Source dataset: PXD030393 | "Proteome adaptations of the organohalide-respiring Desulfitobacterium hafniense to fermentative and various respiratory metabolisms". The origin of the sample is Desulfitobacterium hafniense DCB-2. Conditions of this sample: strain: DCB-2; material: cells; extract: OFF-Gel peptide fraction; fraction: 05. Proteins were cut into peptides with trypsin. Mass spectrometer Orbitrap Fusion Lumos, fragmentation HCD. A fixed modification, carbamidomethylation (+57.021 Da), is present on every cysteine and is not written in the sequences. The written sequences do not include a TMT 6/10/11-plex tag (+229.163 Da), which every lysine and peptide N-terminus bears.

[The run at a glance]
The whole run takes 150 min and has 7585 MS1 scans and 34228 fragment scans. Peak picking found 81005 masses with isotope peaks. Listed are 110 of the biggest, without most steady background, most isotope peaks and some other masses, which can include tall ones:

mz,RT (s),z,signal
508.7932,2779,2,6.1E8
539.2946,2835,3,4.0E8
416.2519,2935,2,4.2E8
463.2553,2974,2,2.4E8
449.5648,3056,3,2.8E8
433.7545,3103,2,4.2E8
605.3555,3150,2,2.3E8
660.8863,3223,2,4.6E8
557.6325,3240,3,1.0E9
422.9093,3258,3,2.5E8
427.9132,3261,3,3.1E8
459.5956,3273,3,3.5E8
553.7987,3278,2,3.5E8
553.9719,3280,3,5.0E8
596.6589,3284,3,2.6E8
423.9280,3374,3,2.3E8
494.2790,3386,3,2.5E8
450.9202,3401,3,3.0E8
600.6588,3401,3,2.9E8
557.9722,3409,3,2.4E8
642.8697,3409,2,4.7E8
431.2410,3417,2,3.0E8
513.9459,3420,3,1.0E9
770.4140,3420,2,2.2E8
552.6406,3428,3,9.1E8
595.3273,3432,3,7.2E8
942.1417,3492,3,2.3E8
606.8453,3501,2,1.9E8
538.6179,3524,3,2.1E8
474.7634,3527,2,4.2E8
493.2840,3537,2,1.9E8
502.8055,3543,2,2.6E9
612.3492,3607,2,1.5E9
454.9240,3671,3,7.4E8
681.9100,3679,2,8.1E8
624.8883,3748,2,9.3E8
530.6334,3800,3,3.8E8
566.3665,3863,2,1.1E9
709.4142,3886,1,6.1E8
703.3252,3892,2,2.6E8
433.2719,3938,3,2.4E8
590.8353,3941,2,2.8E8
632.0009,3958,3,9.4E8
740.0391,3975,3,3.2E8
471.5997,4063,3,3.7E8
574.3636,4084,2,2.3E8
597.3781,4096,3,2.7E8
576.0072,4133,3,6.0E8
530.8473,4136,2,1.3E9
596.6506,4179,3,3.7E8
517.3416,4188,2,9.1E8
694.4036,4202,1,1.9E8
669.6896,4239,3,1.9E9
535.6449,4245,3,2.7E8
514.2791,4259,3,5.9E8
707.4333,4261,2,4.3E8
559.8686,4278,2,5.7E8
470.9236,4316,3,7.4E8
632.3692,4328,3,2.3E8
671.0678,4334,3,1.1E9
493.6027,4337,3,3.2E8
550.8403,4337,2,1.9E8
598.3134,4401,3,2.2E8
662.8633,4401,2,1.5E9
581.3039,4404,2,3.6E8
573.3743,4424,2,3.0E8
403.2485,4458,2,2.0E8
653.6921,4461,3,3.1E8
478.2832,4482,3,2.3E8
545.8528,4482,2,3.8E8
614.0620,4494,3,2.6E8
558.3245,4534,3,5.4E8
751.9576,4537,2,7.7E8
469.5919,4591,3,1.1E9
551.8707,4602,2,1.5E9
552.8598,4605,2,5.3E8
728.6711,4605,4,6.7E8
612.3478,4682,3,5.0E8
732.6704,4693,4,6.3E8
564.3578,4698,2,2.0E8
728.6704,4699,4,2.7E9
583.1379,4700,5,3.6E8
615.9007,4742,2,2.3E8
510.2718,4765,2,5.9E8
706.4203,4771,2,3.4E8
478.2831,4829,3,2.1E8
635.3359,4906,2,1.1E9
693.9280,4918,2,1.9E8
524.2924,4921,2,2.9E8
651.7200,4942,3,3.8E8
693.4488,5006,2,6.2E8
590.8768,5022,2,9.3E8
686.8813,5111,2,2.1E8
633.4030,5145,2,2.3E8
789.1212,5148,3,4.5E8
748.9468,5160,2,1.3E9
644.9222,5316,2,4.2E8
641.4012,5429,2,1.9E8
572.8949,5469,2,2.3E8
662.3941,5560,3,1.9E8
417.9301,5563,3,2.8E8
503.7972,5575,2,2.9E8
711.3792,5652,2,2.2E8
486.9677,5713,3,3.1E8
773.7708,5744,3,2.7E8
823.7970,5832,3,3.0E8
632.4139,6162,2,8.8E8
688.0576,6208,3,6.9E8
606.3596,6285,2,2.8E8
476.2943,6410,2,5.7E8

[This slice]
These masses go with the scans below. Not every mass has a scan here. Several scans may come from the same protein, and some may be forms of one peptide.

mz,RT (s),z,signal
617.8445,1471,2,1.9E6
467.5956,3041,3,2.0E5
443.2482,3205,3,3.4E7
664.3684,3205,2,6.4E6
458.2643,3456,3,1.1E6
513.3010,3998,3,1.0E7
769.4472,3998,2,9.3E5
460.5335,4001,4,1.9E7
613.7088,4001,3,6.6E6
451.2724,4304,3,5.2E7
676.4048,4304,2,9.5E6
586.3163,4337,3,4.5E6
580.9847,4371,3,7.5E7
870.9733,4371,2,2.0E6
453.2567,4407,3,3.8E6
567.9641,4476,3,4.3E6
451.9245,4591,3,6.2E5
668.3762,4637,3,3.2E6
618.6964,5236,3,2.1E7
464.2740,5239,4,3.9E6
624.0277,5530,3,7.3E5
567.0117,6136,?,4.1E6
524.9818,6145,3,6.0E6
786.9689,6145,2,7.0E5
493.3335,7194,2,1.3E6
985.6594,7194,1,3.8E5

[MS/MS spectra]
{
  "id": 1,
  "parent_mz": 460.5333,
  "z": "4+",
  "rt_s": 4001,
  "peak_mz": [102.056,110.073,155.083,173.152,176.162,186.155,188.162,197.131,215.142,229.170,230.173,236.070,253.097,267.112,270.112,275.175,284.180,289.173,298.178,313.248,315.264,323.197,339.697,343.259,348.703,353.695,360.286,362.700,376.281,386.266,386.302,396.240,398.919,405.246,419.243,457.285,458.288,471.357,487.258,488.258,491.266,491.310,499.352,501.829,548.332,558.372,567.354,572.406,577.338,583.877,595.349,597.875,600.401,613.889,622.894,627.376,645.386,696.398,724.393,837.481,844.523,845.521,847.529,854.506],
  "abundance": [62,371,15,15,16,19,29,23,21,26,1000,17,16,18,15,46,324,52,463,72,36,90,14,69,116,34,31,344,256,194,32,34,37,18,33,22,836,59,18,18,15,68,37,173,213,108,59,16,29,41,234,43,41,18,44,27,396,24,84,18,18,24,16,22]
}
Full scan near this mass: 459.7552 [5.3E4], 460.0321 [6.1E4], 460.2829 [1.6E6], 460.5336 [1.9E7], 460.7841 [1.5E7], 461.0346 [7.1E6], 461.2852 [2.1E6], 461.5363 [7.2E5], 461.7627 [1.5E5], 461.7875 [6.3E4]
Top hit: LDHELKPGDK
Estimated probability: 0.99
Alternatives: none found
From: Cell division protein (Dhaf_2994, B8FYU4)
Labelled peaks: 102.056 [immonium E], 110.073 [immonium H], 155.083 [PG internal], 230.173 [cleaved tag], 253.097 [DH internal], 267.112 [HE internal], 270.112 [PGD internal], 289.173 [b3-H2O++], 298.178 [b3++], 315.264 [a1], 323.197 [y4++], 343.259 [b1], 353.695 [b4-H2O++], 362.700 [b4++], 376.281 [y1], 398.919 [b6+++], 419.243 [b5++], 458.288 [b2], 471.357 [LK internal], 491.310 [y2], 501.829 [y5++], 548.332 [y3], 558.372 [y6++], 567.354 [a3], 577.338 [b3-H2O], 595.349 [b3], 597.875 [b6++], 600.401 [ELK internal], 613.889 [y7-H2O++], 622.894 [y7++], 627.376 [y4-H2O], 645.386 [y4], 696.398 [a4], 724.393 [b4], 837.481 [b5]

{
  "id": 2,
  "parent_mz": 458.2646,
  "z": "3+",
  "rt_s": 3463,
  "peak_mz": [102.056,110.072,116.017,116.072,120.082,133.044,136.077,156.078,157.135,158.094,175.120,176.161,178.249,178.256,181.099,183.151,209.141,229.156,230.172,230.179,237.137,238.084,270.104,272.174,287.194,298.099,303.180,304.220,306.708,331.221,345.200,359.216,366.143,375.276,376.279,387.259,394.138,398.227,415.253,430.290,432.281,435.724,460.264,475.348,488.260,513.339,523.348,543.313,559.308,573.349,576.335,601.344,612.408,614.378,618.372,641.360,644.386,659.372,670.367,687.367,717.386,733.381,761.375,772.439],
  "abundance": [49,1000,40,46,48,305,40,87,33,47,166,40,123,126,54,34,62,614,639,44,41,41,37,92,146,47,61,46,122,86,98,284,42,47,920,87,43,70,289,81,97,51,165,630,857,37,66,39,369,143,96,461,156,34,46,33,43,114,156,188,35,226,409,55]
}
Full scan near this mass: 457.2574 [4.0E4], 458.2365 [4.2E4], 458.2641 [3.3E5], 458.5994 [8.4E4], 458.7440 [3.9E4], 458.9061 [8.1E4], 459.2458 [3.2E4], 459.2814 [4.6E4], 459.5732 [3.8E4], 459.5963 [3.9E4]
Top hit: EEICHVK
Estimated probability: 0.99
Alternatives: none found
From: Sugar fermentation stimulation protein homolog (sfsA, B8FZM2)
Labelled peaks: 102.056 [immonium E], 110.072 [immonium H], 133.044 [immonium C(cam)], 209.141 [HV-CO internal], 230.172 [cleaved tag], 237.137 [HV internal], 270.104 [CH-CO internal], 298.099 [CH internal], 306.708 [y3++], 331.221 [a1], 359.216 [b1], 376.279 [y1], 460.264 [a2], 475.348 [y2], 488.260 [b2], 573.349 [a3], 601.344 [b3], 612.408 [y3], 733.381 [a4], 761.375 [b4], 772.439 [y4]

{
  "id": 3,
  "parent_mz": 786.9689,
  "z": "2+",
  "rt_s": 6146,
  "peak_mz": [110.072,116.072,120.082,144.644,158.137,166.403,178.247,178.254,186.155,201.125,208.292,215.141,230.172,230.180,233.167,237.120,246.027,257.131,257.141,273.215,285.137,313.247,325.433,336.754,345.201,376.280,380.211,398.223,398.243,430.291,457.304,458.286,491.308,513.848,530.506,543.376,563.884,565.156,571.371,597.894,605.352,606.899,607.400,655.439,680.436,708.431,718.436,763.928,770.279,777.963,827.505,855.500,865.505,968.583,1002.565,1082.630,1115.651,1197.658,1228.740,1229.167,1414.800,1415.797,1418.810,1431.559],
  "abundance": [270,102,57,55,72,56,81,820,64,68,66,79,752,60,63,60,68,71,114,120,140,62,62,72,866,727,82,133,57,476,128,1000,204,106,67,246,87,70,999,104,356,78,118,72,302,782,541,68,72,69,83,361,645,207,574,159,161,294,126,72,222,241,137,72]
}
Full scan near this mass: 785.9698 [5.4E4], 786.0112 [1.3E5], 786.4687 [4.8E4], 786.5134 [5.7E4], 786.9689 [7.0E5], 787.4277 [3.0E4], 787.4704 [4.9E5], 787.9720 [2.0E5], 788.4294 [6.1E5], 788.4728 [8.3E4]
Top hit: DLLHFLNDK
Estimated probability: 0.99
Alternatives: none found
From: Cell division protein (Dhaf_2994, B8FYU4)
Labelled peaks: 110.072 [immonium H], 120.082 [immonium F], 230.172 [cleaved tag], 257.141 [HF-CO internal], 285.137 [HF internal], 345.201 [b1], 376.280 [y1], 398.223 [LHF internal], 430.291 [a2], 458.286 [b2], 491.308 [y2], 543.376 [a3], 571.371 [b3], 605.352 [y3], 680.436 [a4], 708.431 [b4], 718.436 [y4], 777.963 [p-H2O++], 827.505 [a5], 855.500 [b5], 865.505 [y5], 968.583 [b6], 1002.565 [y6], 1082.630 [b7], 1115.651 [y7], 1197.658 [b8], 1228.740 [y8]

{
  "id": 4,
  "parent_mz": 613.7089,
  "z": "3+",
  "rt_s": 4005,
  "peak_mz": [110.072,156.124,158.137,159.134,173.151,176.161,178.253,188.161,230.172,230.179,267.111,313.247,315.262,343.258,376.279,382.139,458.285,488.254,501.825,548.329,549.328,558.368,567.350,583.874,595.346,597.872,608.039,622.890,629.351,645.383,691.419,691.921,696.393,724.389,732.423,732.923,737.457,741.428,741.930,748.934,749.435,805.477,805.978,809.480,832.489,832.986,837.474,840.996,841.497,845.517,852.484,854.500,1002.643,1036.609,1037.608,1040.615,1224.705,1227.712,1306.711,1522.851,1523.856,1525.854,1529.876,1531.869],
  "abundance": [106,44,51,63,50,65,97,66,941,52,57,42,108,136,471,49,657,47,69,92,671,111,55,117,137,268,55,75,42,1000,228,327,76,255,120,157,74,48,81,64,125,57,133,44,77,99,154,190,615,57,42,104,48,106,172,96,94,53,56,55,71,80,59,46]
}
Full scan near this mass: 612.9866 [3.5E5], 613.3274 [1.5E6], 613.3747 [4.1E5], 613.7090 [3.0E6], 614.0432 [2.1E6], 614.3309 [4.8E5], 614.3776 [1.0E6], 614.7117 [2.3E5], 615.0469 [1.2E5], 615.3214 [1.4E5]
The same neutral mass as scan 1, in a different charge state and at about the same time. Recurring here: that scan's b5, b6++, y1, y3, y4, y5++, y6++ and y7++.
Top hit: LDHELKPGDK
Estimated probability: 0.99
Alternatives: none found
From: Cell division protein (Dhaf_2994, B8FYU4)
Labelled peaks: 110.072 [immonium H], 230.172 [cleaved tag], 267.111 [HE internal], 315.262 [a1], 343.258 [b1], 376.279 [y1], 382.139 [DHE internal], 458.285 [b2], 501.825 [y5++], 548.329 [y3], 558.368 [y6++], 567.350 [a3], 595.346 [b3], 597.872 [b6++], 608.039 [p-NH3+++], 622.890 [y7++], 645.383 [y4], 691.419 [y8++], 691.921 [y8++ isotope], 696.393 [a4], 724.389 [b4], 732.423 [b9++], 732.923 [b9++ isotope], 737.457 [HELK internal], 748.934 [y9++], 809.480 [a5], 837.474 [b5], 1002.643 [y5]

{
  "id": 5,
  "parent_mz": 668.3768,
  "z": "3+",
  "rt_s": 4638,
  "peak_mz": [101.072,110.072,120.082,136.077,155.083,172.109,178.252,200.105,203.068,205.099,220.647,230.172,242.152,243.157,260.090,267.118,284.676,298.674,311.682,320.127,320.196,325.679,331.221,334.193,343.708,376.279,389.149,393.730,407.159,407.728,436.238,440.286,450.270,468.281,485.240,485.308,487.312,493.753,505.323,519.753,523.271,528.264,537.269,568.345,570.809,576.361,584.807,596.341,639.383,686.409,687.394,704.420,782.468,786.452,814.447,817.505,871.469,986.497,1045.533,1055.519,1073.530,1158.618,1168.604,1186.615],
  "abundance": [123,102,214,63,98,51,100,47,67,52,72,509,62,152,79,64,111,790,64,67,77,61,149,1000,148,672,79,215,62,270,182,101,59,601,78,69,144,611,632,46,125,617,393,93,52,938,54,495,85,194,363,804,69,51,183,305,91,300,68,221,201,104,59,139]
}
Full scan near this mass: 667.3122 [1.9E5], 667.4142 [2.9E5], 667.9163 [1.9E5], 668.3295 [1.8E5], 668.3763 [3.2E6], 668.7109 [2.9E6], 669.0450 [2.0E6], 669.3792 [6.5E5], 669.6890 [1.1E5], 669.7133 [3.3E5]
Top hit: THQAFGDSLIQAEK
Estimated probability: 0.99
Alternatives: none found
From: Sugar fermentation stimulation protein homolog (sfsA, B8FZM2)
Labelled peaks: 101.072 [immonium Q], 110.072 [immonium H], 120.082 [immonium F], 172.109 [QA-CO internal], 200.105 [QA internal], 203.068 [DS internal], 205.099 [FG internal], 230.172 [cleaved tag], 242.152 [IQ internal], 260.090 [GDS internal], 298.674 [b3++], 320.127 [FGD internal], 325.679 [b4-NH3++], 331.221 [b1], 334.193 [b4++], 343.708 [y4-H2O++], 376.279 [y1], 407.159 [FGDS internal], 407.728 [b5++], 436.238 [b6++], 440.286 [a2], 450.270 [b2-H2O], 468.281 [b2], 485.240 [b7-NH3++], 487.312 [y2-H2O], 493.753 [b7++], 505.323 [y2], 528.264 [b8-H2O++], 537.269 [b8++], 568.345 [a3], 576.361 [y3], 584.807 [b9-H2O++], 596.341 [b3], 686.409 [y4-H2O], 687.394 [y4-NH3], 704.420 [y4], 786.452 [a5], 814.447 [b5], 817.505 [y5], 871.469 [b6], 986.497 [b7], 1045.533 [a8], 1055.519 [b8-H2O], 1073.530 [b8], 1158.618 [a9], 1168.604 [b9-H2O], 1186.615 [b9]

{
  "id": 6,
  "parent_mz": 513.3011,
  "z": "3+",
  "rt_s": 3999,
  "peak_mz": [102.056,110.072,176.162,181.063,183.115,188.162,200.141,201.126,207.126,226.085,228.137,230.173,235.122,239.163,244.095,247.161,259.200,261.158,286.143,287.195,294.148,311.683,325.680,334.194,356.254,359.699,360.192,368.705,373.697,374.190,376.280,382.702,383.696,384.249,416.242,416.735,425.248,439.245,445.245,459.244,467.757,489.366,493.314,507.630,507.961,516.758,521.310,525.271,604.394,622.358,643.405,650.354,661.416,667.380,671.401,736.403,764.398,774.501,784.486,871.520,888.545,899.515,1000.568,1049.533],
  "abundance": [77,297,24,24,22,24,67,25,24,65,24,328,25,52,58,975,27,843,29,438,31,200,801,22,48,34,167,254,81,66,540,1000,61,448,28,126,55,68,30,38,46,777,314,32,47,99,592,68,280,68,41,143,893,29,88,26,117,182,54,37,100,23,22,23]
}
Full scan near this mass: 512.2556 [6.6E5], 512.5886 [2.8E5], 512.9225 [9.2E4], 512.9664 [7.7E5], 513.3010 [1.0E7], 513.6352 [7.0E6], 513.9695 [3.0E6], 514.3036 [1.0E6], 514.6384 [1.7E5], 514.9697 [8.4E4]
Top hit: GPHENLGDLK
Estimated probability: 0.99
Alternatives: none found
From: NADH:flavin oxidoreductase/NADH oxidase (Dhaf_1659, B8FPP1)
Labelled peaks: 102.056 [immonium E], 110.072 [immonium H], 200.141 [NL-CO internal], 207.126 [PH-CO internal], 226.085 [EN-H2O internal], 228.137 [NL internal], 230.173 [cleaved tag], 235.122 [PH internal], 244.095 [EN internal], 259.200 [a1], 261.158 [b3++], 286.143 [LGD internal], 287.195 [b1], 325.680 [b4++], 356.254 [a2], 373.697 [b5-H2O++], 374.190 [b5-NH3++], 376.280 [y1], 382.702 [b5++], 384.249 [b2], 439.245 [b6++], 459.244 [b7-NH3++], 467.757 [b7++], 489.366 [y2], 493.314 [a3], 507.630 [p-NH3+++], 507.961 [p-NH3+++ isotope], 516.758 [b8-NH3++], 521.310 [b3], 525.271 [b8++], 604.394 [y3], 622.358 [a4], 643.405 [y4-H2O], 650.354 [b4], 661.416 [y4], 736.403 [a5], 764.398 [b5], 774.501 [y5], 871.520 [y6-NH3], 888.545 [y6], 1000.568 [y7-NH3], 1049.533 [b8]

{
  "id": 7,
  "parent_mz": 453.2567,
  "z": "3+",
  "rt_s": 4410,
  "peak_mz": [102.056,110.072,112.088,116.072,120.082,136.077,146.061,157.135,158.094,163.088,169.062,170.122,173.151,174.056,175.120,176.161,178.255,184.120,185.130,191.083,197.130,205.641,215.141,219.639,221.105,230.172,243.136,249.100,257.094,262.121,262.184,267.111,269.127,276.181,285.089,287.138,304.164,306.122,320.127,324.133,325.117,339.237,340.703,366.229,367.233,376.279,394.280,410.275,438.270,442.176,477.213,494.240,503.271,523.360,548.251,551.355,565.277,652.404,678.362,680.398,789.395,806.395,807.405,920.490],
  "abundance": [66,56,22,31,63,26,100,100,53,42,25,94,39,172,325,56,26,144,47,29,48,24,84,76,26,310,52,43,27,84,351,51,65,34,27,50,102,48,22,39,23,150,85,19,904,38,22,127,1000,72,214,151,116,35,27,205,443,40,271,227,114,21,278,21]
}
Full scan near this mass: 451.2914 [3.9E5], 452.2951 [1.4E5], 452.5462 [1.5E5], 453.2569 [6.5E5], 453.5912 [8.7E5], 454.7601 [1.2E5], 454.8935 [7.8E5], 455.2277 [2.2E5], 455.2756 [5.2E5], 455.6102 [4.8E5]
Top hit: HAIELAW[Trp->Kynurenin]ER
Estimated probability: 0.90
Alternatives: none found
From: Stage 0 sporulation protein A homolog (Dhaf_3021, B8FZY3)
Labelled peaks: 102.056 [immonium E], 110.072 [immonium H], 112.088 [immonium R-NH3], 157.135 [AI-CO internal], 158.094 [y1-NH3], 175.120 [y1], 184.120 [b1++], 185.130 [AI internal], 215.141 [IE-CO internal], 219.639 [b2++], 230.172 [cleaved tag], 243.136 [IE internal], 262.121 [AW[Trp->Kynurenin] internal], 276.181 [b3++], 287.138 [y2-NH3], 304.164 [y2], 320.127 [W[Trp->Kynurenin]E internal], 339.237 [a1], 340.703 [b4++], 367.233 [b1], 410.275 [a2], 438.270 [b2], 477.213 [y3-NH3], 494.240 [y3], 523.360 [a3], 548.251 [y4-NH3], 551.355 [b3], 565.277 [y4], 652.404 [a4], 678.362 [y5], 680.398 [b4], 789.395 [y6-H2O], 807.405 [y6], 920.490 [y7]

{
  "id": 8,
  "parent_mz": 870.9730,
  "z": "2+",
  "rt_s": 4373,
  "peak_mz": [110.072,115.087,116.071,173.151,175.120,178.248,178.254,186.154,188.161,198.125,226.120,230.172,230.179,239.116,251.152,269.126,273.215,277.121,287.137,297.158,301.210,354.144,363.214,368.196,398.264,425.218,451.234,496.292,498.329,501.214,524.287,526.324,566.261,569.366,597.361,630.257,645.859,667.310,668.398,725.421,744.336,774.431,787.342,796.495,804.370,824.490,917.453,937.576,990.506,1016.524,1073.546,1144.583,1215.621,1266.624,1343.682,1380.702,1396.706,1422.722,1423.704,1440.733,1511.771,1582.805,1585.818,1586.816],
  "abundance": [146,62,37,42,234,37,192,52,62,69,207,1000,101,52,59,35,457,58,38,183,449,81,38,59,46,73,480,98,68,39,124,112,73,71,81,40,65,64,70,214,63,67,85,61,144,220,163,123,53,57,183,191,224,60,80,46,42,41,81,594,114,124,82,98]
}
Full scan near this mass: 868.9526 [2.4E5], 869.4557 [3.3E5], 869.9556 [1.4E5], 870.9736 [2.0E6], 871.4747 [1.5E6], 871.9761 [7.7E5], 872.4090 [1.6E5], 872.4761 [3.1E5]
Top hit: APQAAGVIHTDFER
Estimated probability: 0.99
Alternatives: none found
From: Ribosome-binding ATPase YchF (ychF, B8G0J5)
Labelled peaks: 110.072 [immonium H], 175.120 [y1], 198.125 [PQ-CO internal], 226.120 [PQ internal], 230.172 [cleaved tag], 239.116 [HT internal], 251.152 [IH internal], 273.215 [a1], 277.121 [FE internal], 287.137 [y2-NH3], 297.158 [PQA internal], 301.210 [b1], 354.144 [HTD internal], 368.196 [PQAA internal], 398.264 [b2], 425.218 [PQAAG internal], 451.234 [y3], 498.329 [a3], 501.214 [HTDF internal], 524.287 [PQAAGV internal], 526.324 [b3], 566.261 [y4], 569.366 [a4], 597.361 [b4], 645.859 [b11++], 667.310 [y5], 668.398 [b5], 725.421 [b6], 787.342 [y6-NH3], 796.495 [a7], 804.370 [y6], 824.490 [b7], 917.453 [y7], 937.576 [b8], 1016.524 [y8], 1073.546 [y9], 1144.583 [y10], 1215.621 [y11], 1343.682 [y12], 1422.722 [y13-H2O], 1423.704 [y13-NH3], 1440.733 [y13]

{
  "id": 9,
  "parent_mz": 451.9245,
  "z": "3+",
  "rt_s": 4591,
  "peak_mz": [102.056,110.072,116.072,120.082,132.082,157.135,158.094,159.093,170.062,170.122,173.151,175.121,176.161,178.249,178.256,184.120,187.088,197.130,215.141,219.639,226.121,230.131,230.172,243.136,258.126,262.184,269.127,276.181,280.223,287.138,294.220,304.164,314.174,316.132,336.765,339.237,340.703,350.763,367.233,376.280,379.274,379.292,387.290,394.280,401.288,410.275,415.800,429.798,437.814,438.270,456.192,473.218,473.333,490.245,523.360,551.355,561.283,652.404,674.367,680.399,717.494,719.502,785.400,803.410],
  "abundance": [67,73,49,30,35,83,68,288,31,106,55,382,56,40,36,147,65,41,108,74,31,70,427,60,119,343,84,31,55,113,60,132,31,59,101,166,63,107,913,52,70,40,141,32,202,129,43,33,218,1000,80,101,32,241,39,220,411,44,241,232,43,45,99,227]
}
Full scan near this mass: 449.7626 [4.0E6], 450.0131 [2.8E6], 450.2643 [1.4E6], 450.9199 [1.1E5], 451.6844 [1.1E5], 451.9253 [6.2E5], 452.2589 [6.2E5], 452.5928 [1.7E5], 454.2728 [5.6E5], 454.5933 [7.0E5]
Relative to scan 7, this peptide measures about 4.00 Da lighter. Shared peaks include that scan's b2, b2++, b3, b3++, b4, b4++, y1 and y2. Moved by the same mass: scan 7's y3 to 490.245, y4 to 561.283, y5 to 674.367, y6 to 803.410.
Top hit: HAIELAWER
Estimated probability: 0.99
Alternatives: none found
From: Stage 0 sporulation protein A homolog (Dhaf_3021, B8FZY3)
Labelled peaks: 102.056 [immonium E], 110.072 [immonium H], 158.094 [y1-NH3], 159.093 [immonium W], 175.121 [y1], 184.120 [b1++], 215.141 [IE-CO internal], 219.639 [b2++], 230.131 [AW-CO internal], 230.172 [cleaved tag], 243.136 [IE internal], 258.126 [AW internal], 276.181 [b3++], 287.138 [y2-NH3], 304.164 [y2], 314.174 [AIE internal], 316.132 [WE internal], 339.237 [a1], 340.703 [b4++], 367.233 [b1], 410.275 [a2], 438.270 [b2], 473.218 [y3-NH3], 490.245 [y3], 523.360 [a3], 551.355 [b3], 561.283 [y4], 652.404 [a4], 674.367 [y5], 680.399 [b4], 785.400 [y6-H2O], 803.410 [y6]

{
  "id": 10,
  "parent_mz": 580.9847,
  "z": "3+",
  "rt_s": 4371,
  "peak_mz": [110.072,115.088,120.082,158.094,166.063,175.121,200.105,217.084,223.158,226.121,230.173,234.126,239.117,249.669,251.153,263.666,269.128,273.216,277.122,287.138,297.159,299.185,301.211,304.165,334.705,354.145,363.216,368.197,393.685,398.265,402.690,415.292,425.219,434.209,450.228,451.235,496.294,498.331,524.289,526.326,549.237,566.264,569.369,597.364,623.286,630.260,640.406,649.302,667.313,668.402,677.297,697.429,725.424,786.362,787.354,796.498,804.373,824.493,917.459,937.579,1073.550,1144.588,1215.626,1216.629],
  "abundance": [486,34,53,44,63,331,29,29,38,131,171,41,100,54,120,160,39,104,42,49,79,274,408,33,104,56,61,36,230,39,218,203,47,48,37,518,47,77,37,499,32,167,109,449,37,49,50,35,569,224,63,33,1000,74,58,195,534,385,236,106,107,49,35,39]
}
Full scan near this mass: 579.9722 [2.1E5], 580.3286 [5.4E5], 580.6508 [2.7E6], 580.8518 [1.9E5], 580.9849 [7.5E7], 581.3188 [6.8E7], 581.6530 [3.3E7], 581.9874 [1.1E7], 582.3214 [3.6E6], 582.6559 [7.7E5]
The same neutral mass as scan 8, at another charge and at about the same time. Recurring here: scan 8's y3, y4, y5, y6, y7, y9, y10 and y11.
Top hit: APQAAGVIHTDFER
Estimated probability: 0.99
Alternatives: none found
From: Ribosome-binding ATPase YchF (ychF, B8G0J5)
Labelled peaks: 110.072 [immonium H], 120.082 [immonium F], 158.094 [y1-NH3], 175.121 [y1], 200.105 [QA internal], 217.084 [TD internal], 223.158 [IH-CO internal], 226.121 [y3++], 230.173 [cleaved tag], 239.117 [HT internal], 251.153 [IH internal], 273.216 [a1], 277.122 [FE internal], 287.138 [y2-NH3], 297.159 [PQA internal], 301.211 [b1], 304.165 [y2], 354.145 [HTD internal], 368.197 [PQAA internal], 393.685 [y6-H2O++], 398.265 [b2], 402.690 [y6++], 425.219 [PQAAG internal], 434.209 [y3-NH3], 450.228 [y7-H2O++], 451.235 [y3], 498.331 [a3], 524.289 [PQAAGV internal], 526.326 [b3], 549.237 [y4-NH3], 566.264 [y4], 569.369 [a4], 597.364 [b4], 640.406 [a5], 649.302 [y5-H2O], 667.313 [y5], 668.402 [b5], 697.429 [a6], 725.424 [b6], 786.362 [y6-H2O], 787.354 [y6-NH3], 796.498 [a7], 804.373 [y6], 824.493 [b7], 917.459 [y7], 937.579 [b8], 1073.550 [y9], 1144.588 [y10], 1215.626 [y11], 1216.629 [y11 isotope]

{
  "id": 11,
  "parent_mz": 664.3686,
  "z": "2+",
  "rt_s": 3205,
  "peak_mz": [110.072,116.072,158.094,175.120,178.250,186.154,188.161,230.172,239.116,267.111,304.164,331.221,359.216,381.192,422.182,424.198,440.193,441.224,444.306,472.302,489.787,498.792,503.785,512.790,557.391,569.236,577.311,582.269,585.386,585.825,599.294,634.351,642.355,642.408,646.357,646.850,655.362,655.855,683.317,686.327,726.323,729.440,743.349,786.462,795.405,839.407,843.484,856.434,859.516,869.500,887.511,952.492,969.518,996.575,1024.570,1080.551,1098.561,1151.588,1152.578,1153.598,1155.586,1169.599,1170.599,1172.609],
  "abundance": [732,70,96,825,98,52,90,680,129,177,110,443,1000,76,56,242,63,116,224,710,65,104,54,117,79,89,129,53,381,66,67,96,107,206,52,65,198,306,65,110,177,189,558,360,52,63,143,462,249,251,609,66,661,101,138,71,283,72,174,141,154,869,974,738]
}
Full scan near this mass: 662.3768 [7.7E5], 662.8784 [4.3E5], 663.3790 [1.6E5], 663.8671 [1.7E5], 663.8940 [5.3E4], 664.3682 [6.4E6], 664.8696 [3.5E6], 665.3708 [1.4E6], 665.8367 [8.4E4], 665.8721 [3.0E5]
Top hit: ELIGSGTHER
Estimated probability: 0.99
Alternatives: none found
From: Thioesterase superfamily protein (Dhaf_3066, B8G028)
Labelled peaks: 110.072 [immonium H], 158.094 [y1-NH3], 175.120 [y1], 230.172 [cleaved tag], 239.116 [TH internal], 267.111 [HE internal], 304.164 [y2], 331.221 [a1], 359.216 [b1], 424.198 [y3-NH3], 441.224 [y3], 444.306 [a2], 472.302 [b2], 503.785 [b8-H2O++], 512.790 [b8++], 557.391 [a3], 577.311 [b9++], 582.269 [y5-NH3], 585.386 [b3], 599.294 [y5], 642.408 [b4], 655.362 [p-H2O++], 655.855 [p-NH3++], 686.327 [y6], 726.323 [y7-NH3], 729.440 [b5], 743.349 [y7], 786.462 [b6], 839.407 [y8-NH3], 856.434 [y8], 859.516 [a7], 869.500 [b7-H2O], 887.511 [b7], 952.492 [y9-NH3], 969.518 [y9], 996.575 [a8], 1024.570 [b8]

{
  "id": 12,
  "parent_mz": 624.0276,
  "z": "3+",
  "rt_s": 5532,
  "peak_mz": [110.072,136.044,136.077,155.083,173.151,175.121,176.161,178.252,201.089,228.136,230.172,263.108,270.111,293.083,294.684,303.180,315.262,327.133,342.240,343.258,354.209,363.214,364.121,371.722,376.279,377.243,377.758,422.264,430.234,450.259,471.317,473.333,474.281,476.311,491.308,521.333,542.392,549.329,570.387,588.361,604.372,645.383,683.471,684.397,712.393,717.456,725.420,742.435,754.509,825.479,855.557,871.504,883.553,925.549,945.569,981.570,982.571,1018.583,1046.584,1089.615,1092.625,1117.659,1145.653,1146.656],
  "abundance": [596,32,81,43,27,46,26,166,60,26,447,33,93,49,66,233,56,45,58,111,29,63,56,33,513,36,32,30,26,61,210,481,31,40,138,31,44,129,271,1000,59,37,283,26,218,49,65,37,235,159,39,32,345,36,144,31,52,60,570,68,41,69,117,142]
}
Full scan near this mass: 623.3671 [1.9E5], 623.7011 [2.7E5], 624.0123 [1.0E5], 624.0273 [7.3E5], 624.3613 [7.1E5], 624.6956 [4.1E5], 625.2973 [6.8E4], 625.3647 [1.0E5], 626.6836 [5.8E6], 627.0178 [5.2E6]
Top hit: LQVLAEM[Dioxidation]VHPDK
Estimated probability: 0.90
Alternatives: none found
From: Ribosome-binding ATPase YchF (ychF, B8G0J5)
Labelled peaks: 110.072 [immonium H], 201.089 [AE internal], 228.136 [QV internal], 230.172 [cleaved tag], 263.108 [M[Dioxidation]V internal], 293.083 [EM[Dioxidation] internal], 294.684 [y3++], 315.262 [a1], 343.258 [b1], 354.209 [y4-H2O++], 363.214 [y4++], 364.121 [AEM[Dioxidation] internal], 376.279 [y1], 471.317 [b2], 474.281 [y2-NH3], 491.308 [y2], 542.392 [a3], 570.387 [b3], 588.361 [y3], 683.471 [b4], 725.420 [y4], 754.509 [b5], 855.557 [a6], 883.553 [b6], 1046.584 [b7], 1117.659 [a8], 1145.653 [b8], 1146.656 [b8 isotope]

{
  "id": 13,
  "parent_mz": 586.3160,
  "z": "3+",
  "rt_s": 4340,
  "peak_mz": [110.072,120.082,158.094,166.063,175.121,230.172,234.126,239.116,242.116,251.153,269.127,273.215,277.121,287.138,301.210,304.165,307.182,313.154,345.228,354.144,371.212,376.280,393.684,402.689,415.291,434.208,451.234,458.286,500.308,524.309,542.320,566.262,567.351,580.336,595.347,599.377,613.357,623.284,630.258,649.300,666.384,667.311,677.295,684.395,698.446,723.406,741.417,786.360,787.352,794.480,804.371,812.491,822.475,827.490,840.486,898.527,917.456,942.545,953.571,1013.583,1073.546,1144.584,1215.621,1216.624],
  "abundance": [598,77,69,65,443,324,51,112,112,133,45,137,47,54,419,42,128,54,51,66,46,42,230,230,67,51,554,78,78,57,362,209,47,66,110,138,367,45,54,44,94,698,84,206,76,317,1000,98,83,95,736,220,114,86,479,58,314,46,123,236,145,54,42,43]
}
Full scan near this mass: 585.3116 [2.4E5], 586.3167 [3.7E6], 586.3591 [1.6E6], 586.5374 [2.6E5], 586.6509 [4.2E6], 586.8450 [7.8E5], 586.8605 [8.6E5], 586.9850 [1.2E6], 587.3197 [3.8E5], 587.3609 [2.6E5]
Compared with scan 10, the neutral mass is about 15.99 Da heavier. The peaks in common include scan 10's y4, y5, y6, y6++, y7, y9, y10 and y11. Shifted by that mass: scan 10's b3 to 542.320, b4 to 613.357, b5 to 684.395, b6 to 741.417, b7 to 840.486.
Top hit: AP[Oxidation]QAAGVIHTDFER
Estimated probability: 0.75
Alternatives: something else (prob. 0.25)
From: Ribosome-binding ATPase YchF (ychF, B8G0J5), if the peptide is right
Labelled peaks: 110.072 [immonium H], 120.082 [immonium F], 158.094 [y1-NH3], 175.121 [y1], 230.172 [cleaved tag], 239.116 [HT internal], 242.116 [P[Oxidation]Q internal], 251.153 [IH internal], 273.215 [a1], 277.121 [FE internal], 287.138 [y2-NH3], 301.210 [b1], 304.165 [y2], 313.154 [P[Oxidation]QA internal], 354.144 [HTD internal], 393.684 [y6-H2O++], 402.689 [y6++], 434.208 [y3-NH3], 451.234 [y3], 524.309 [b3-H2O], 542.320 [b3], 566.262 [y4], 595.347 [b4-H2O], 613.357 [b4], 649.300 [y5-H2O], 666.384 [b5-H2O], 667.311 [y5], 684.395 [b5], 723.406 [b6-H2O], 741.417 [b6], 786.360 [y6-H2O], 787.352 [y6-NH3], 804.371 [y6], 812.491 [a7], 822.475 [b7-H2O], 840.486 [b7], 917.456 [y7], 953.571 [b8], 1073.546 [y9], 1144.584 [y10], 1215.621 [y11], 1216.624 [y11 isotope]

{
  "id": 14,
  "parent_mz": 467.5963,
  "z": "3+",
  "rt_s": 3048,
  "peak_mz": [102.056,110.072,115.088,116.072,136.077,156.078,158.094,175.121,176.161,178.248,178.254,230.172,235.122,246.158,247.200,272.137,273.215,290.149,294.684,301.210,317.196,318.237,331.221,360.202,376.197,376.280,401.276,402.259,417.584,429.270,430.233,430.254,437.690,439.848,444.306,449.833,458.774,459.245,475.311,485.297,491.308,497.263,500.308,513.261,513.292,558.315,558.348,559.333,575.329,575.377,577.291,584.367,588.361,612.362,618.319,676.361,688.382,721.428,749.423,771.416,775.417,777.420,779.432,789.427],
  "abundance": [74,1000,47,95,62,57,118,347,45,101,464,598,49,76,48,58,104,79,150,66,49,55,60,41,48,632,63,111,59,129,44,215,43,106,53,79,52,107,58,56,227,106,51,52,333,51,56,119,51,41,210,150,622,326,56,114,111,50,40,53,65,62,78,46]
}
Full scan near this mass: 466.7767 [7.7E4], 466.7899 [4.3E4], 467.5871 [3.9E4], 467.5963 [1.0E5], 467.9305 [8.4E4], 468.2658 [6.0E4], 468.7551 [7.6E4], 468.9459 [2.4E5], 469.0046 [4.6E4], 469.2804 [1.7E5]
Against scan 12, the neutral mass is about 469.29 Da lighter. Shared peaks include scan 12's y1, y2, y3 and y3++. Moved by the same mass: that scan's b7 to 577.291 (b3 here), b8 to 676.361 (b4 here).
Top hit: AEM[Oxidation]VHPDK
Estimated probability: 0.99
Alternatives: none found
From: Ribosome-binding ATPase YchF (ychF, B8G0J5)
Labelled peaks: 102.056 [immonium E], 110.072 [immonium H], 230.172 [cleaved tag], 235.122 [HP internal], 246.158 [y2++], 273.215 [a1], 294.684 [y3++], 301.210 [b1], 376.280 [y1], 402.259 [a2], 430.254 [b2], 491.308 [y2], 513.292 [b3-CH4SO], 577.291 [b3], 588.361 [y3], 612.362 [b4-CH4SO], 676.361 [b4], 749.423 [b5-CH4SO]

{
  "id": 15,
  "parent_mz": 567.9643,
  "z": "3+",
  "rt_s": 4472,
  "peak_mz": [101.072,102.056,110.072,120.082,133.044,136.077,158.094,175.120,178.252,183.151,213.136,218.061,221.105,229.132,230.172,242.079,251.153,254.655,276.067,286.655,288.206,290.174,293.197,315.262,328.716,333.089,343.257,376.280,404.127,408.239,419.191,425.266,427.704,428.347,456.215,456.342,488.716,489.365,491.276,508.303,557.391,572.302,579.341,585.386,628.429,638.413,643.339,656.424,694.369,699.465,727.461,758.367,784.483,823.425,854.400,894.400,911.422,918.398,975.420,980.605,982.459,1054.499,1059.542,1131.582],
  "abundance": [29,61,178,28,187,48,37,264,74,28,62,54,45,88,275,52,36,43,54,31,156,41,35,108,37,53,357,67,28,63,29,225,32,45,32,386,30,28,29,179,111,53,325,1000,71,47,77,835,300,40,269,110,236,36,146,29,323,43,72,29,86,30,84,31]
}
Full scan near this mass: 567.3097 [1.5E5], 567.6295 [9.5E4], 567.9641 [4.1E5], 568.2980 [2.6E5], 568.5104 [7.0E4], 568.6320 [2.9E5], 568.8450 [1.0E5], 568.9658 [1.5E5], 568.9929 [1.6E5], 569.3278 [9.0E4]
Top hit: LIEAAGCDAM[Oxidation]HLR
Estimated probability: 0.99
Alternatives: none found
From: NADH:flavin oxidoreductase/NADH oxidase (Dhaf_1659, B8FPP1)
Labelled peaks: 102.056 [immonium E], 110.072 [immonium H], 133.044 [immonium C(cam)], 158.094 [y1-NH3], 175.120 [y1], 213.136 [y3++], 218.061 [GC internal], 230.172 [cleaved tag], 251.153 [HL internal], 254.655 [y4-CH4SO++], 276.067 [CD internal], 286.655 [y4++], 288.206 [y2], 315.262 [a1], 333.089 [GCD internal], 343.257 [b1], 404.127 [AGCD internal], 408.239 [y3-NH3], 425.266 [y3], 428.347 [a2], 456.342 [b2], 508.303 [y4-CH4SO], 557.391 [a3], 572.302 [y4], 579.341 [y5-CH4SO], 585.386 [b3], 628.429 [a4], 638.413 [b4-H2O], 643.339 [y5], 656.424 [b4], 694.369 [y6-CH4SO], 699.465 [a5], 727.461 [b5], 758.367 [y6], 784.483 [b6], 854.400 [y7-CH4SO], 911.422 [y8-CH4SO], 918.398 [y7], 975.420 [y8], 982.459 [y9-CH4SO], 1059.542 [b8]

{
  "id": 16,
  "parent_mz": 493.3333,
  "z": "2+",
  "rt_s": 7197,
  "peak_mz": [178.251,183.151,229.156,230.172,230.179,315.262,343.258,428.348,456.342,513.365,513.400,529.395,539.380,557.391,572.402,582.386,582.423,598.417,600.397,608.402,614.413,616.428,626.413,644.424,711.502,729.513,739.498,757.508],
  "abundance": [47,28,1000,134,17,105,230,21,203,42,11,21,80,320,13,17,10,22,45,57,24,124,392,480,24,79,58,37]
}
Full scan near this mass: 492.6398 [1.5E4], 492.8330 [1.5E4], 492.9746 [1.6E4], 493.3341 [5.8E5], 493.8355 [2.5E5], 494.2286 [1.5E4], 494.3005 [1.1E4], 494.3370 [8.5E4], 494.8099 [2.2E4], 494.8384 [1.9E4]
Top hit: IITSIPL
Estimated probability: 0.95
Alternatives: none found
From: Xanthine/uracil/vitamin C permease (Dhaf_4073, B8FT66)
Labelled peaks: 229.156 [y2], 230.172 [cleaved tag], 315.262 [a1], 343.258 [b1], 428.348 [a2], 456.342 [b2], 529.395 [a3], 539.380 [b3-H2O], 557.391 [b3], 616.428 [a4], 626.413 [b4-H2O], 644.424 [b4], 729.513 [a5], 739.498 [b5-H2O], 757.508 [b5]

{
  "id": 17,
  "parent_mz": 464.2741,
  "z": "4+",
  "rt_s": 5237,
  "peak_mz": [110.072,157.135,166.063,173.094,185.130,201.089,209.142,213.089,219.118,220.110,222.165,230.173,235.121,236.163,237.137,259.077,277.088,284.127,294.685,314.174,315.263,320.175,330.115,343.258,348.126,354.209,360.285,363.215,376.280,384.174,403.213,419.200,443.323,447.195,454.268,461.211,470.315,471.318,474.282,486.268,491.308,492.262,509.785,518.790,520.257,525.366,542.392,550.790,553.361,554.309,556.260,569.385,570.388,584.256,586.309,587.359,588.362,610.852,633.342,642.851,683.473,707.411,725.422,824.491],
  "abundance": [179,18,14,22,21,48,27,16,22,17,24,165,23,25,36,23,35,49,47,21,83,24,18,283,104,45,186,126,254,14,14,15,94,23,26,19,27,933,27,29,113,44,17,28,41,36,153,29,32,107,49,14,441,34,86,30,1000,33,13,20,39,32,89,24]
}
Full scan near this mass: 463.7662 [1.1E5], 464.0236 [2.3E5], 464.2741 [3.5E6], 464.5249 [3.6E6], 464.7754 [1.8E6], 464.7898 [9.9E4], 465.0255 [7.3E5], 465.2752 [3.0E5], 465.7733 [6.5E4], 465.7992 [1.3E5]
Relative to scan 14, this peptide measures about 453.30 Da heavier. The peaks in common include scan 14's y1, y2, y3 and y3++.
Top hit: LQVLAEM[Oxidation]VHPDK
Estimated probability: 0.99
Alternatives: none found
From: Ribosome-binding ATPase YchF (ychF, B8G0J5)
Labelled peaks: 110.072 [immonium H], 157.135 [LA-CO internal], 173.094 [AE-CO internal], 185.130 [LA internal], 201.089 [AE internal], 209.142 [VH-CO internal], 213.089 [PD internal], 230.173 [cleaved tag], 235.121 [HP internal], 237.137 [VH internal], 259.077 [EM[Oxidation]-H2O internal], 277.088 [EM[Oxidation] internal], 294.685 [y3++], 314.174 [LAE internal], 315.263 [a1], 330.115 [AEM[Oxidation]-H2O internal], 343.258 [b1], 348.126 [AEM[Oxidation] internal], 354.209 [y4-H2O++], 363.215 [y4++], 376.280 [y1], 384.174 [M[Oxidation]VH internal], 443.323 [a2], 447.195 [AEM[Oxidation]V internal], 454.268 [y6-CH4SO++], 461.211 [LAEM[Oxidation] internal], 471.318 [b2], 474.282 [y2-NH3], 486.268 [y6++], 491.308 [y2], 518.790 [y7-CH4SO++], 542.392 [a3], 550.790 [y7++], 553.361 [b3-NH3], 554.309 [y8-CH4SO++], 570.388 [b3], 586.309 [y8++], 588.362 [y3], 610.852 [y9-CH4SO++], 642.851 [y9++], 683.473 [b4], 707.411 [y4-H2O], 725.422 [y4], 824.491 [y5]

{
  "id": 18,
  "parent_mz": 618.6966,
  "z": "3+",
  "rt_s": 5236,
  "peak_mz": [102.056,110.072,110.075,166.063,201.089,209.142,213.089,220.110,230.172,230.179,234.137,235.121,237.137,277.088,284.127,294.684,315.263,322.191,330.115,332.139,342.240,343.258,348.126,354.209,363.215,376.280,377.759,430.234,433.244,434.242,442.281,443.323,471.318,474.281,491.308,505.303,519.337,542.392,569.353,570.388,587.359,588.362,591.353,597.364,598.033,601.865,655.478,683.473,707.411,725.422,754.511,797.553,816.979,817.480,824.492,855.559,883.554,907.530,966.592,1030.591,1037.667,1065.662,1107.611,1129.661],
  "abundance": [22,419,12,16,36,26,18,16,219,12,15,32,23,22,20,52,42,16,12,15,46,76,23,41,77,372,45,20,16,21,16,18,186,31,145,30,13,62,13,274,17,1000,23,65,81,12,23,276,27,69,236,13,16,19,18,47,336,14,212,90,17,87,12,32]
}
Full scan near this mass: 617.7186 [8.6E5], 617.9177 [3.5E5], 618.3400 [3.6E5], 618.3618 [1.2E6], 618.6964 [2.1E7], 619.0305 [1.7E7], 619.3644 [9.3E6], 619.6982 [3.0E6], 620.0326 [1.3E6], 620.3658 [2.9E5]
The same neutral mass as scan 17, in a different charge state and at about the same time. Shared peaks include scan 17's b4, y1, y2, y3, y3++, y4, y4++ and y5.
Top hit: LQVLAEM[Oxidation]VHPDK
Estimated probability: 0.99
Alternatives: none found
From: Ribosome-binding ATPase YchF (ychF, B8G0J5)
Labelled peaks: 102.056 [immonium E], 110.072 [immonium H], 201.089 [AE internal], 209.142 [VH-CO internal], 213.089 [PD internal], 230.172 [cleaved tag], 235.121 [HP internal], 237.137 [VH internal], 277.088 [EM[Oxidation] internal], 294.684 [y3++], 315.263 [a1], 330.115 [AEM[Oxidation]-H2O internal], 343.258 [b1], 348.126 [AEM[Oxidation] internal], 354.209 [y4-H2O++], 363.215 [y4++], 376.280 [y1], 443.323 [a2], 471.318 [b2], 474.281 [y2-NH3], 491.308 [y2], 542.392 [a3], 570.388 [b3], 588.362 [y3], 597.364 [p-CH4SO+++], 655.478 [a4], 683.473 [b4], 707.411 [y4-H2O], 725.422 [y4], 754.511 [b5], 824.492 [y5], 855.559 [a6], 883.554 [b6], 907.530 [y6-CH4SO], 966.592 [b7-CH4SO], 1030.591 [b7], 1065.662 [b8-CH4SO], 1107.611 [y8-CH4SO], 1129.661 [b8]

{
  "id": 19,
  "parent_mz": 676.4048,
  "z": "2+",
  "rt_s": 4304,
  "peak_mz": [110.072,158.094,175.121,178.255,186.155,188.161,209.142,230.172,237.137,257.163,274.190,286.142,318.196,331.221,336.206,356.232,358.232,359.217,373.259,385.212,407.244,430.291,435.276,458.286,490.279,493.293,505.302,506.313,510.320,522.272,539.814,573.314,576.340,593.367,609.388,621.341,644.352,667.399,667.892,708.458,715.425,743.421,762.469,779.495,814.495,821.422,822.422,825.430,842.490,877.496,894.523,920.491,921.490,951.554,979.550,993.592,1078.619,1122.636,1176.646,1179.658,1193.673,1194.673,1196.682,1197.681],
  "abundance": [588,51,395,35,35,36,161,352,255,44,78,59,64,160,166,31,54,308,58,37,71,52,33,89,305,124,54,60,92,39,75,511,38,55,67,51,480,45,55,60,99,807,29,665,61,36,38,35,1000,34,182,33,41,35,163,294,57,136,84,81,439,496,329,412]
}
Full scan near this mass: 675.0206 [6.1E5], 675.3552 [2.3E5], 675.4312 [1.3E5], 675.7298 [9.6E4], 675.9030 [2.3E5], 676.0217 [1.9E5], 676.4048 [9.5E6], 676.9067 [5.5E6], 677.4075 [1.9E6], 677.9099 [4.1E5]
Top hit: EVDAVVHVVR
Estimated probability: 0.99
Alternatives: none found
From: Ribosome-binding ATPase YchF (ychF, B8G0J5)
Labelled peaks: 110.072 [immonium H], 158.094 [y1-NH3], 175.121 [y1], 209.142 [VH-CO internal], 230.172 [cleaved tag], 237.137 [VH internal], 257.163 [y2-NH3], 274.190 [y2], 286.142 [VDA internal], 331.221 [a1], 336.206 [VVH internal], 356.232 [y3-NH3], 359.217 [b1], 373.259 [y3], 385.212 [VDAV internal], 407.244 [AVVH internal], 430.291 [a2], 435.276 [VVHV internal], 458.286 [b2], 490.279 [b7++], 493.293 [y4-NH3], 510.320 [y4], 539.814 [b8++], 573.314 [b3], 609.388 [y5], 644.352 [b4], 667.399 [p-H2O++], 667.892 [p-NH3++], 708.458 [y6], 715.425 [a5], 743.421 [b5], 762.469 [y7-NH3], 779.495 [y7], 814.495 [a6], 842.490 [b6], 877.496 [y8-NH3], 894.523 [y8], 951.554 [a7], 979.550 [b7], 993.592 [y9], 1078.619 [b8]

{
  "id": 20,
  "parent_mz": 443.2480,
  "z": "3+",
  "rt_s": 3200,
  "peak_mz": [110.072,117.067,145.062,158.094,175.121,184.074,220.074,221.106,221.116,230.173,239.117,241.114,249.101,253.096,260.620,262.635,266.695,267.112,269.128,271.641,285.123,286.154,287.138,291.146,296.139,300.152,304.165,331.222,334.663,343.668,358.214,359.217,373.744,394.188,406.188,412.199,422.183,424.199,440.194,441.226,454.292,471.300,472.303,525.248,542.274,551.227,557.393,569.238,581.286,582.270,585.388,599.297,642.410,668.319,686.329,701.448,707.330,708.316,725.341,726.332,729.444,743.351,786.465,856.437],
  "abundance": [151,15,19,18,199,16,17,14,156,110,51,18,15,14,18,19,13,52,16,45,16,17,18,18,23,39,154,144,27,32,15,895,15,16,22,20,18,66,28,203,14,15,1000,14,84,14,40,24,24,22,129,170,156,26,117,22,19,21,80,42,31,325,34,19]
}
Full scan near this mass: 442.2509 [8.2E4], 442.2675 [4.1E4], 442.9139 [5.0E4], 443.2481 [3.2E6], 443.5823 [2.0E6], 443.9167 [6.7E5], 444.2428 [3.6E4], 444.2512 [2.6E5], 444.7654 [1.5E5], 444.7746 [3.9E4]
The same neutral mass as scan 11, at another charge and at about the same time. The peaks in common include scan 11's b6, y1, y2, y3, y5, y6, y7 and y8.
Top hit: ELIGSGTHER
Estimated probability: 0.99
Alternatives: none found
From: Thioesterase superfamily protein (Dhaf_3066, B8G028)
Labelled peaks: 110.072 [immonium H], 117.067 [GS-CO internal], 145.062 [GS internal], 158.094 [y1-NH3], 175.121 [y1], 221.106 [TH-H2O internal], 221.116 [y3++], 230.173 [cleaved tag], 239.117 [TH internal], 249.101 [HE-H2O internal], 262.635 [y4-H2O++], 267.112 [HE internal], 271.641 [y4++], 286.154 [y2-H2O], 287.138 [y2-NH3], 291.146 [y5-H2O++], 296.139 [GTH internal], 300.152 [y5++], 304.165 [y2], 331.222 [a1], 334.663 [y6-H2O++], 343.668 [y6++], 359.217 [b1], 424.199 [y3-NH3], 441.226 [y3], 454.292 [b2-H2O], 472.303 [b2], 525.248 [y4-NH3], 542.274 [y4], 557.393 [a3], 581.286 [y5-H2O], 582.270 [y5-NH3], 585.388 [b3], 599.297 [y5], 642.410 [b4], 668.319 [y6-H2O], 686.329 [y6], 701.448 [a5], 725.341 [y7-H2O], 726.332 [y7-NH3], 729.444 [b5], 743.351 [y7], 786.465 [b6], 856.437 [y8]

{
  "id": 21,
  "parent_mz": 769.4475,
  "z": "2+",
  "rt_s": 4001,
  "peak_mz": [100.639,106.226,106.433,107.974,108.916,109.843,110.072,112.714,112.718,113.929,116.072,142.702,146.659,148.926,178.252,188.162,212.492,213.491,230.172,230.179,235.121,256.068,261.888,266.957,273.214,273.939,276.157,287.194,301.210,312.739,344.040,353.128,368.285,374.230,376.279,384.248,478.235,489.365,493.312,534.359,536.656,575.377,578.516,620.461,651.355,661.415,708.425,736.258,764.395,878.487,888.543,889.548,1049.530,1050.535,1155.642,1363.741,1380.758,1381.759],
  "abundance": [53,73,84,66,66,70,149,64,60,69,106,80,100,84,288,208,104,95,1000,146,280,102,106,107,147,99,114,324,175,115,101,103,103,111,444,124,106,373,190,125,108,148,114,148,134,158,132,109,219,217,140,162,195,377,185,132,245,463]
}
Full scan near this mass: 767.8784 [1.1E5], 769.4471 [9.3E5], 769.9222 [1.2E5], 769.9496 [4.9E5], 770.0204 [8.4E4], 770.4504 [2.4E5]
Same neutral mass as scan 6, in a different charge state and at about the same time. Shared peaks include scan 6's b1, b2, b5, b8, y1, y2, y4 and y6.
Top hit: GPHENLGDLK
Estimated probability: 0.99
Alternatives: none found
From: NADH:flavin oxidoreductase/NADH oxidase (Dhaf_1659, B8FPP1)
Labelled peaks: 110.072 [immonium H], 230.172 [cleaved tag], 287.194 [b1], 376.279 [y1], 384.248 [b2], 489.365 [y2], 493.312 [a3], 661.415 [y4], 764.395 [b5], 888.543 [y6], 1049.530 [b8]

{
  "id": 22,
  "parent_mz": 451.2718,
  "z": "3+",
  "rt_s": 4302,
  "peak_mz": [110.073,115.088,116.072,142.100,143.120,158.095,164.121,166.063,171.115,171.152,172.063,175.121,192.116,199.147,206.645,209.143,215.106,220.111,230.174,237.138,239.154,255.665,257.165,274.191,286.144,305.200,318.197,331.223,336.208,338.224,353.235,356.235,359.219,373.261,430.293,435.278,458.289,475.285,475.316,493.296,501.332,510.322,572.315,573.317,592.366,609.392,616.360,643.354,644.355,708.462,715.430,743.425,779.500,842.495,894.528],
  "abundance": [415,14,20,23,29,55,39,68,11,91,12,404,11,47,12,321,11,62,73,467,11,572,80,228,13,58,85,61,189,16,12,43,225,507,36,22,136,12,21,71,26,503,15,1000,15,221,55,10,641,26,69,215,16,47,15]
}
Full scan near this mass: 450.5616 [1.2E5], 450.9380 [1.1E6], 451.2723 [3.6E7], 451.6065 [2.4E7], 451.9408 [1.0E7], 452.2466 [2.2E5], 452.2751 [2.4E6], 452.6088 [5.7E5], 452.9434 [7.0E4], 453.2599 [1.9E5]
Same neutral mass as scan 19, in a different charge state and at about the same time. Shared peaks include scan 19's y1, y2, y3, y4, y5, y6, y7 and y8.
Top hit: EVDAVVHVVR
Estimated probability: 0.99
Alternatives: none found
From: Ribosome-binding ATPase YchF (ychF, B8G0J5)
Labelled peaks: 110.073 [immonium H], 143.120 [AV-CO internal], 158.095 [y1-NH3], 171.115 [AV internal], 171.152 [VV-CO internal], 175.121 [y1], 199.147 [VV internal], 209.143 [VH-CO internal], 215.106 [VD internal], 230.174 [cleaved tag], 237.138 [VH internal], 255.665 [y4++], 257.165 [y2-NH3], 274.191 [y2], 286.144 [VDA internal], 305.200 [y5++], 331.223 [a1], 336.208 [VVH internal], 356.235 [y3-NH3], 359.219 [b1], 373.261 [y3], 430.293 [a2], 435.278 [VVHV internal], 458.289 [b2], 493.296 [y4-NH3], 510.322 [y4], 573.317 [b3], 592.366 [y5-NH3], 609.392 [y5], 616.360 [a4], 644.355 [b4], 708.462 [y6], 715.430 [a5], 743.425 [b5], 779.500 [y7], 842.495 [b6], 894.528 [y8]

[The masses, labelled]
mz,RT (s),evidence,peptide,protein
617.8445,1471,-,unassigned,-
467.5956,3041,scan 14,AEM[Oxidation]VHPDK,ychF
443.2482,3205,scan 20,ELIGSGTHER,Thioesterase superfamily protein (B8G028)
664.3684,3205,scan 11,ELIGSGTHER,Thioesterase superfamily protein (B8G028)
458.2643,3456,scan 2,EEICHVK,sfsA
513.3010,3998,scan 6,GPHENLGDLK,NADH:flavin oxidoreductase/NADH oxidase (B8FPP1)
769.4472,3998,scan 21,GPHENLGDLK,NADH:flavin oxidoreductase/NADH oxidase (B8FPP1)
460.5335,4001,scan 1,LDHELKPGDK,Cell division protein (B8FYU4)
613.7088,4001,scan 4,LDHELKPGDK,Cell division protein (B8FYU4)
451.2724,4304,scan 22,EVDAVVHVVR,ychF
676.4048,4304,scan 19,EVDAVVHVVR,ychF
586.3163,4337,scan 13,AP[Oxidation]QAAGVIHTDFER (uncertain),"ychF, if the peptide is right"
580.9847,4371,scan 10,APQAAGVIHTDFER,ychF
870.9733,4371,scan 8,APQAAGVIHTDFER,ychF
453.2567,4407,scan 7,HAIELAW[Trp->Kynurenin]ER,Stage 0 sporulation protein A homolog (B8FZY3)
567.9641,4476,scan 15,LIEAAGCDAM[Oxidation]HLR,NADH:flavin oxidoreductase/NADH oxidase (B8FPP1)
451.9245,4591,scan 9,HAIELAWER,Stage 0 sporulation protein A homolog (B8FZY3)
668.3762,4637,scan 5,THQAFGDSLIQAEK,sfsA
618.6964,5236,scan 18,LQVLAEM[Oxidation]VHPDK,ychF
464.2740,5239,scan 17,LQVLAEM[Oxidation]VHPDK,ychF
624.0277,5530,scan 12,LQVLAEM[Dioxidation]VHPDK,ychF
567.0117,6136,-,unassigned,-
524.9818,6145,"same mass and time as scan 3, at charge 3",DLLHFLNDK,Cell division protein (B8FYU4)
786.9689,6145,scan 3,DLLHFLNDK,Cell division protein (B8FYU4)
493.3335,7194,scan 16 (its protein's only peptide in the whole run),IITSIPL,Xanthine/uracil/vitamin C permease (B8FT66) (rests on one peptide)
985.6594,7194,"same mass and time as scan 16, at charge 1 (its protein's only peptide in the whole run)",IITSIPL,Xanthine/uracil/vitamin C permease (B8FT66) (rests on one peptide)

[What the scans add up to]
- Scans 1, 3 and 4: 2 peptides of Cell division protein (Dhaf_2994, B8FYU4). These scans cover residues 456-465 and 535-543 of its 704 residues.
- Scans 2 and 5: 2 peptides of Sugar fermentation stimulation protein homolog (sfsA, B8FZM2). These scans cover residues 28-34 and 185-198 of its 228 residues.
- Scans 6, 15 and 21: 2 peptides of NADH:flavin oxidoreductase/NADH oxidase (Dhaf_1659, B8FPP1). These scans cover residues 310-322 and 536-545 of its 748 residues.
- Scans 8, 10, 12, 14, 17, 18, 19 and 22: 4 peptides of Ribosome-binding ATPase YchF (ychF, B8G0J5). These scans cover residues 51-62, 96-105 and 304-317 of its 366 residues. Scan 13 may belong here too.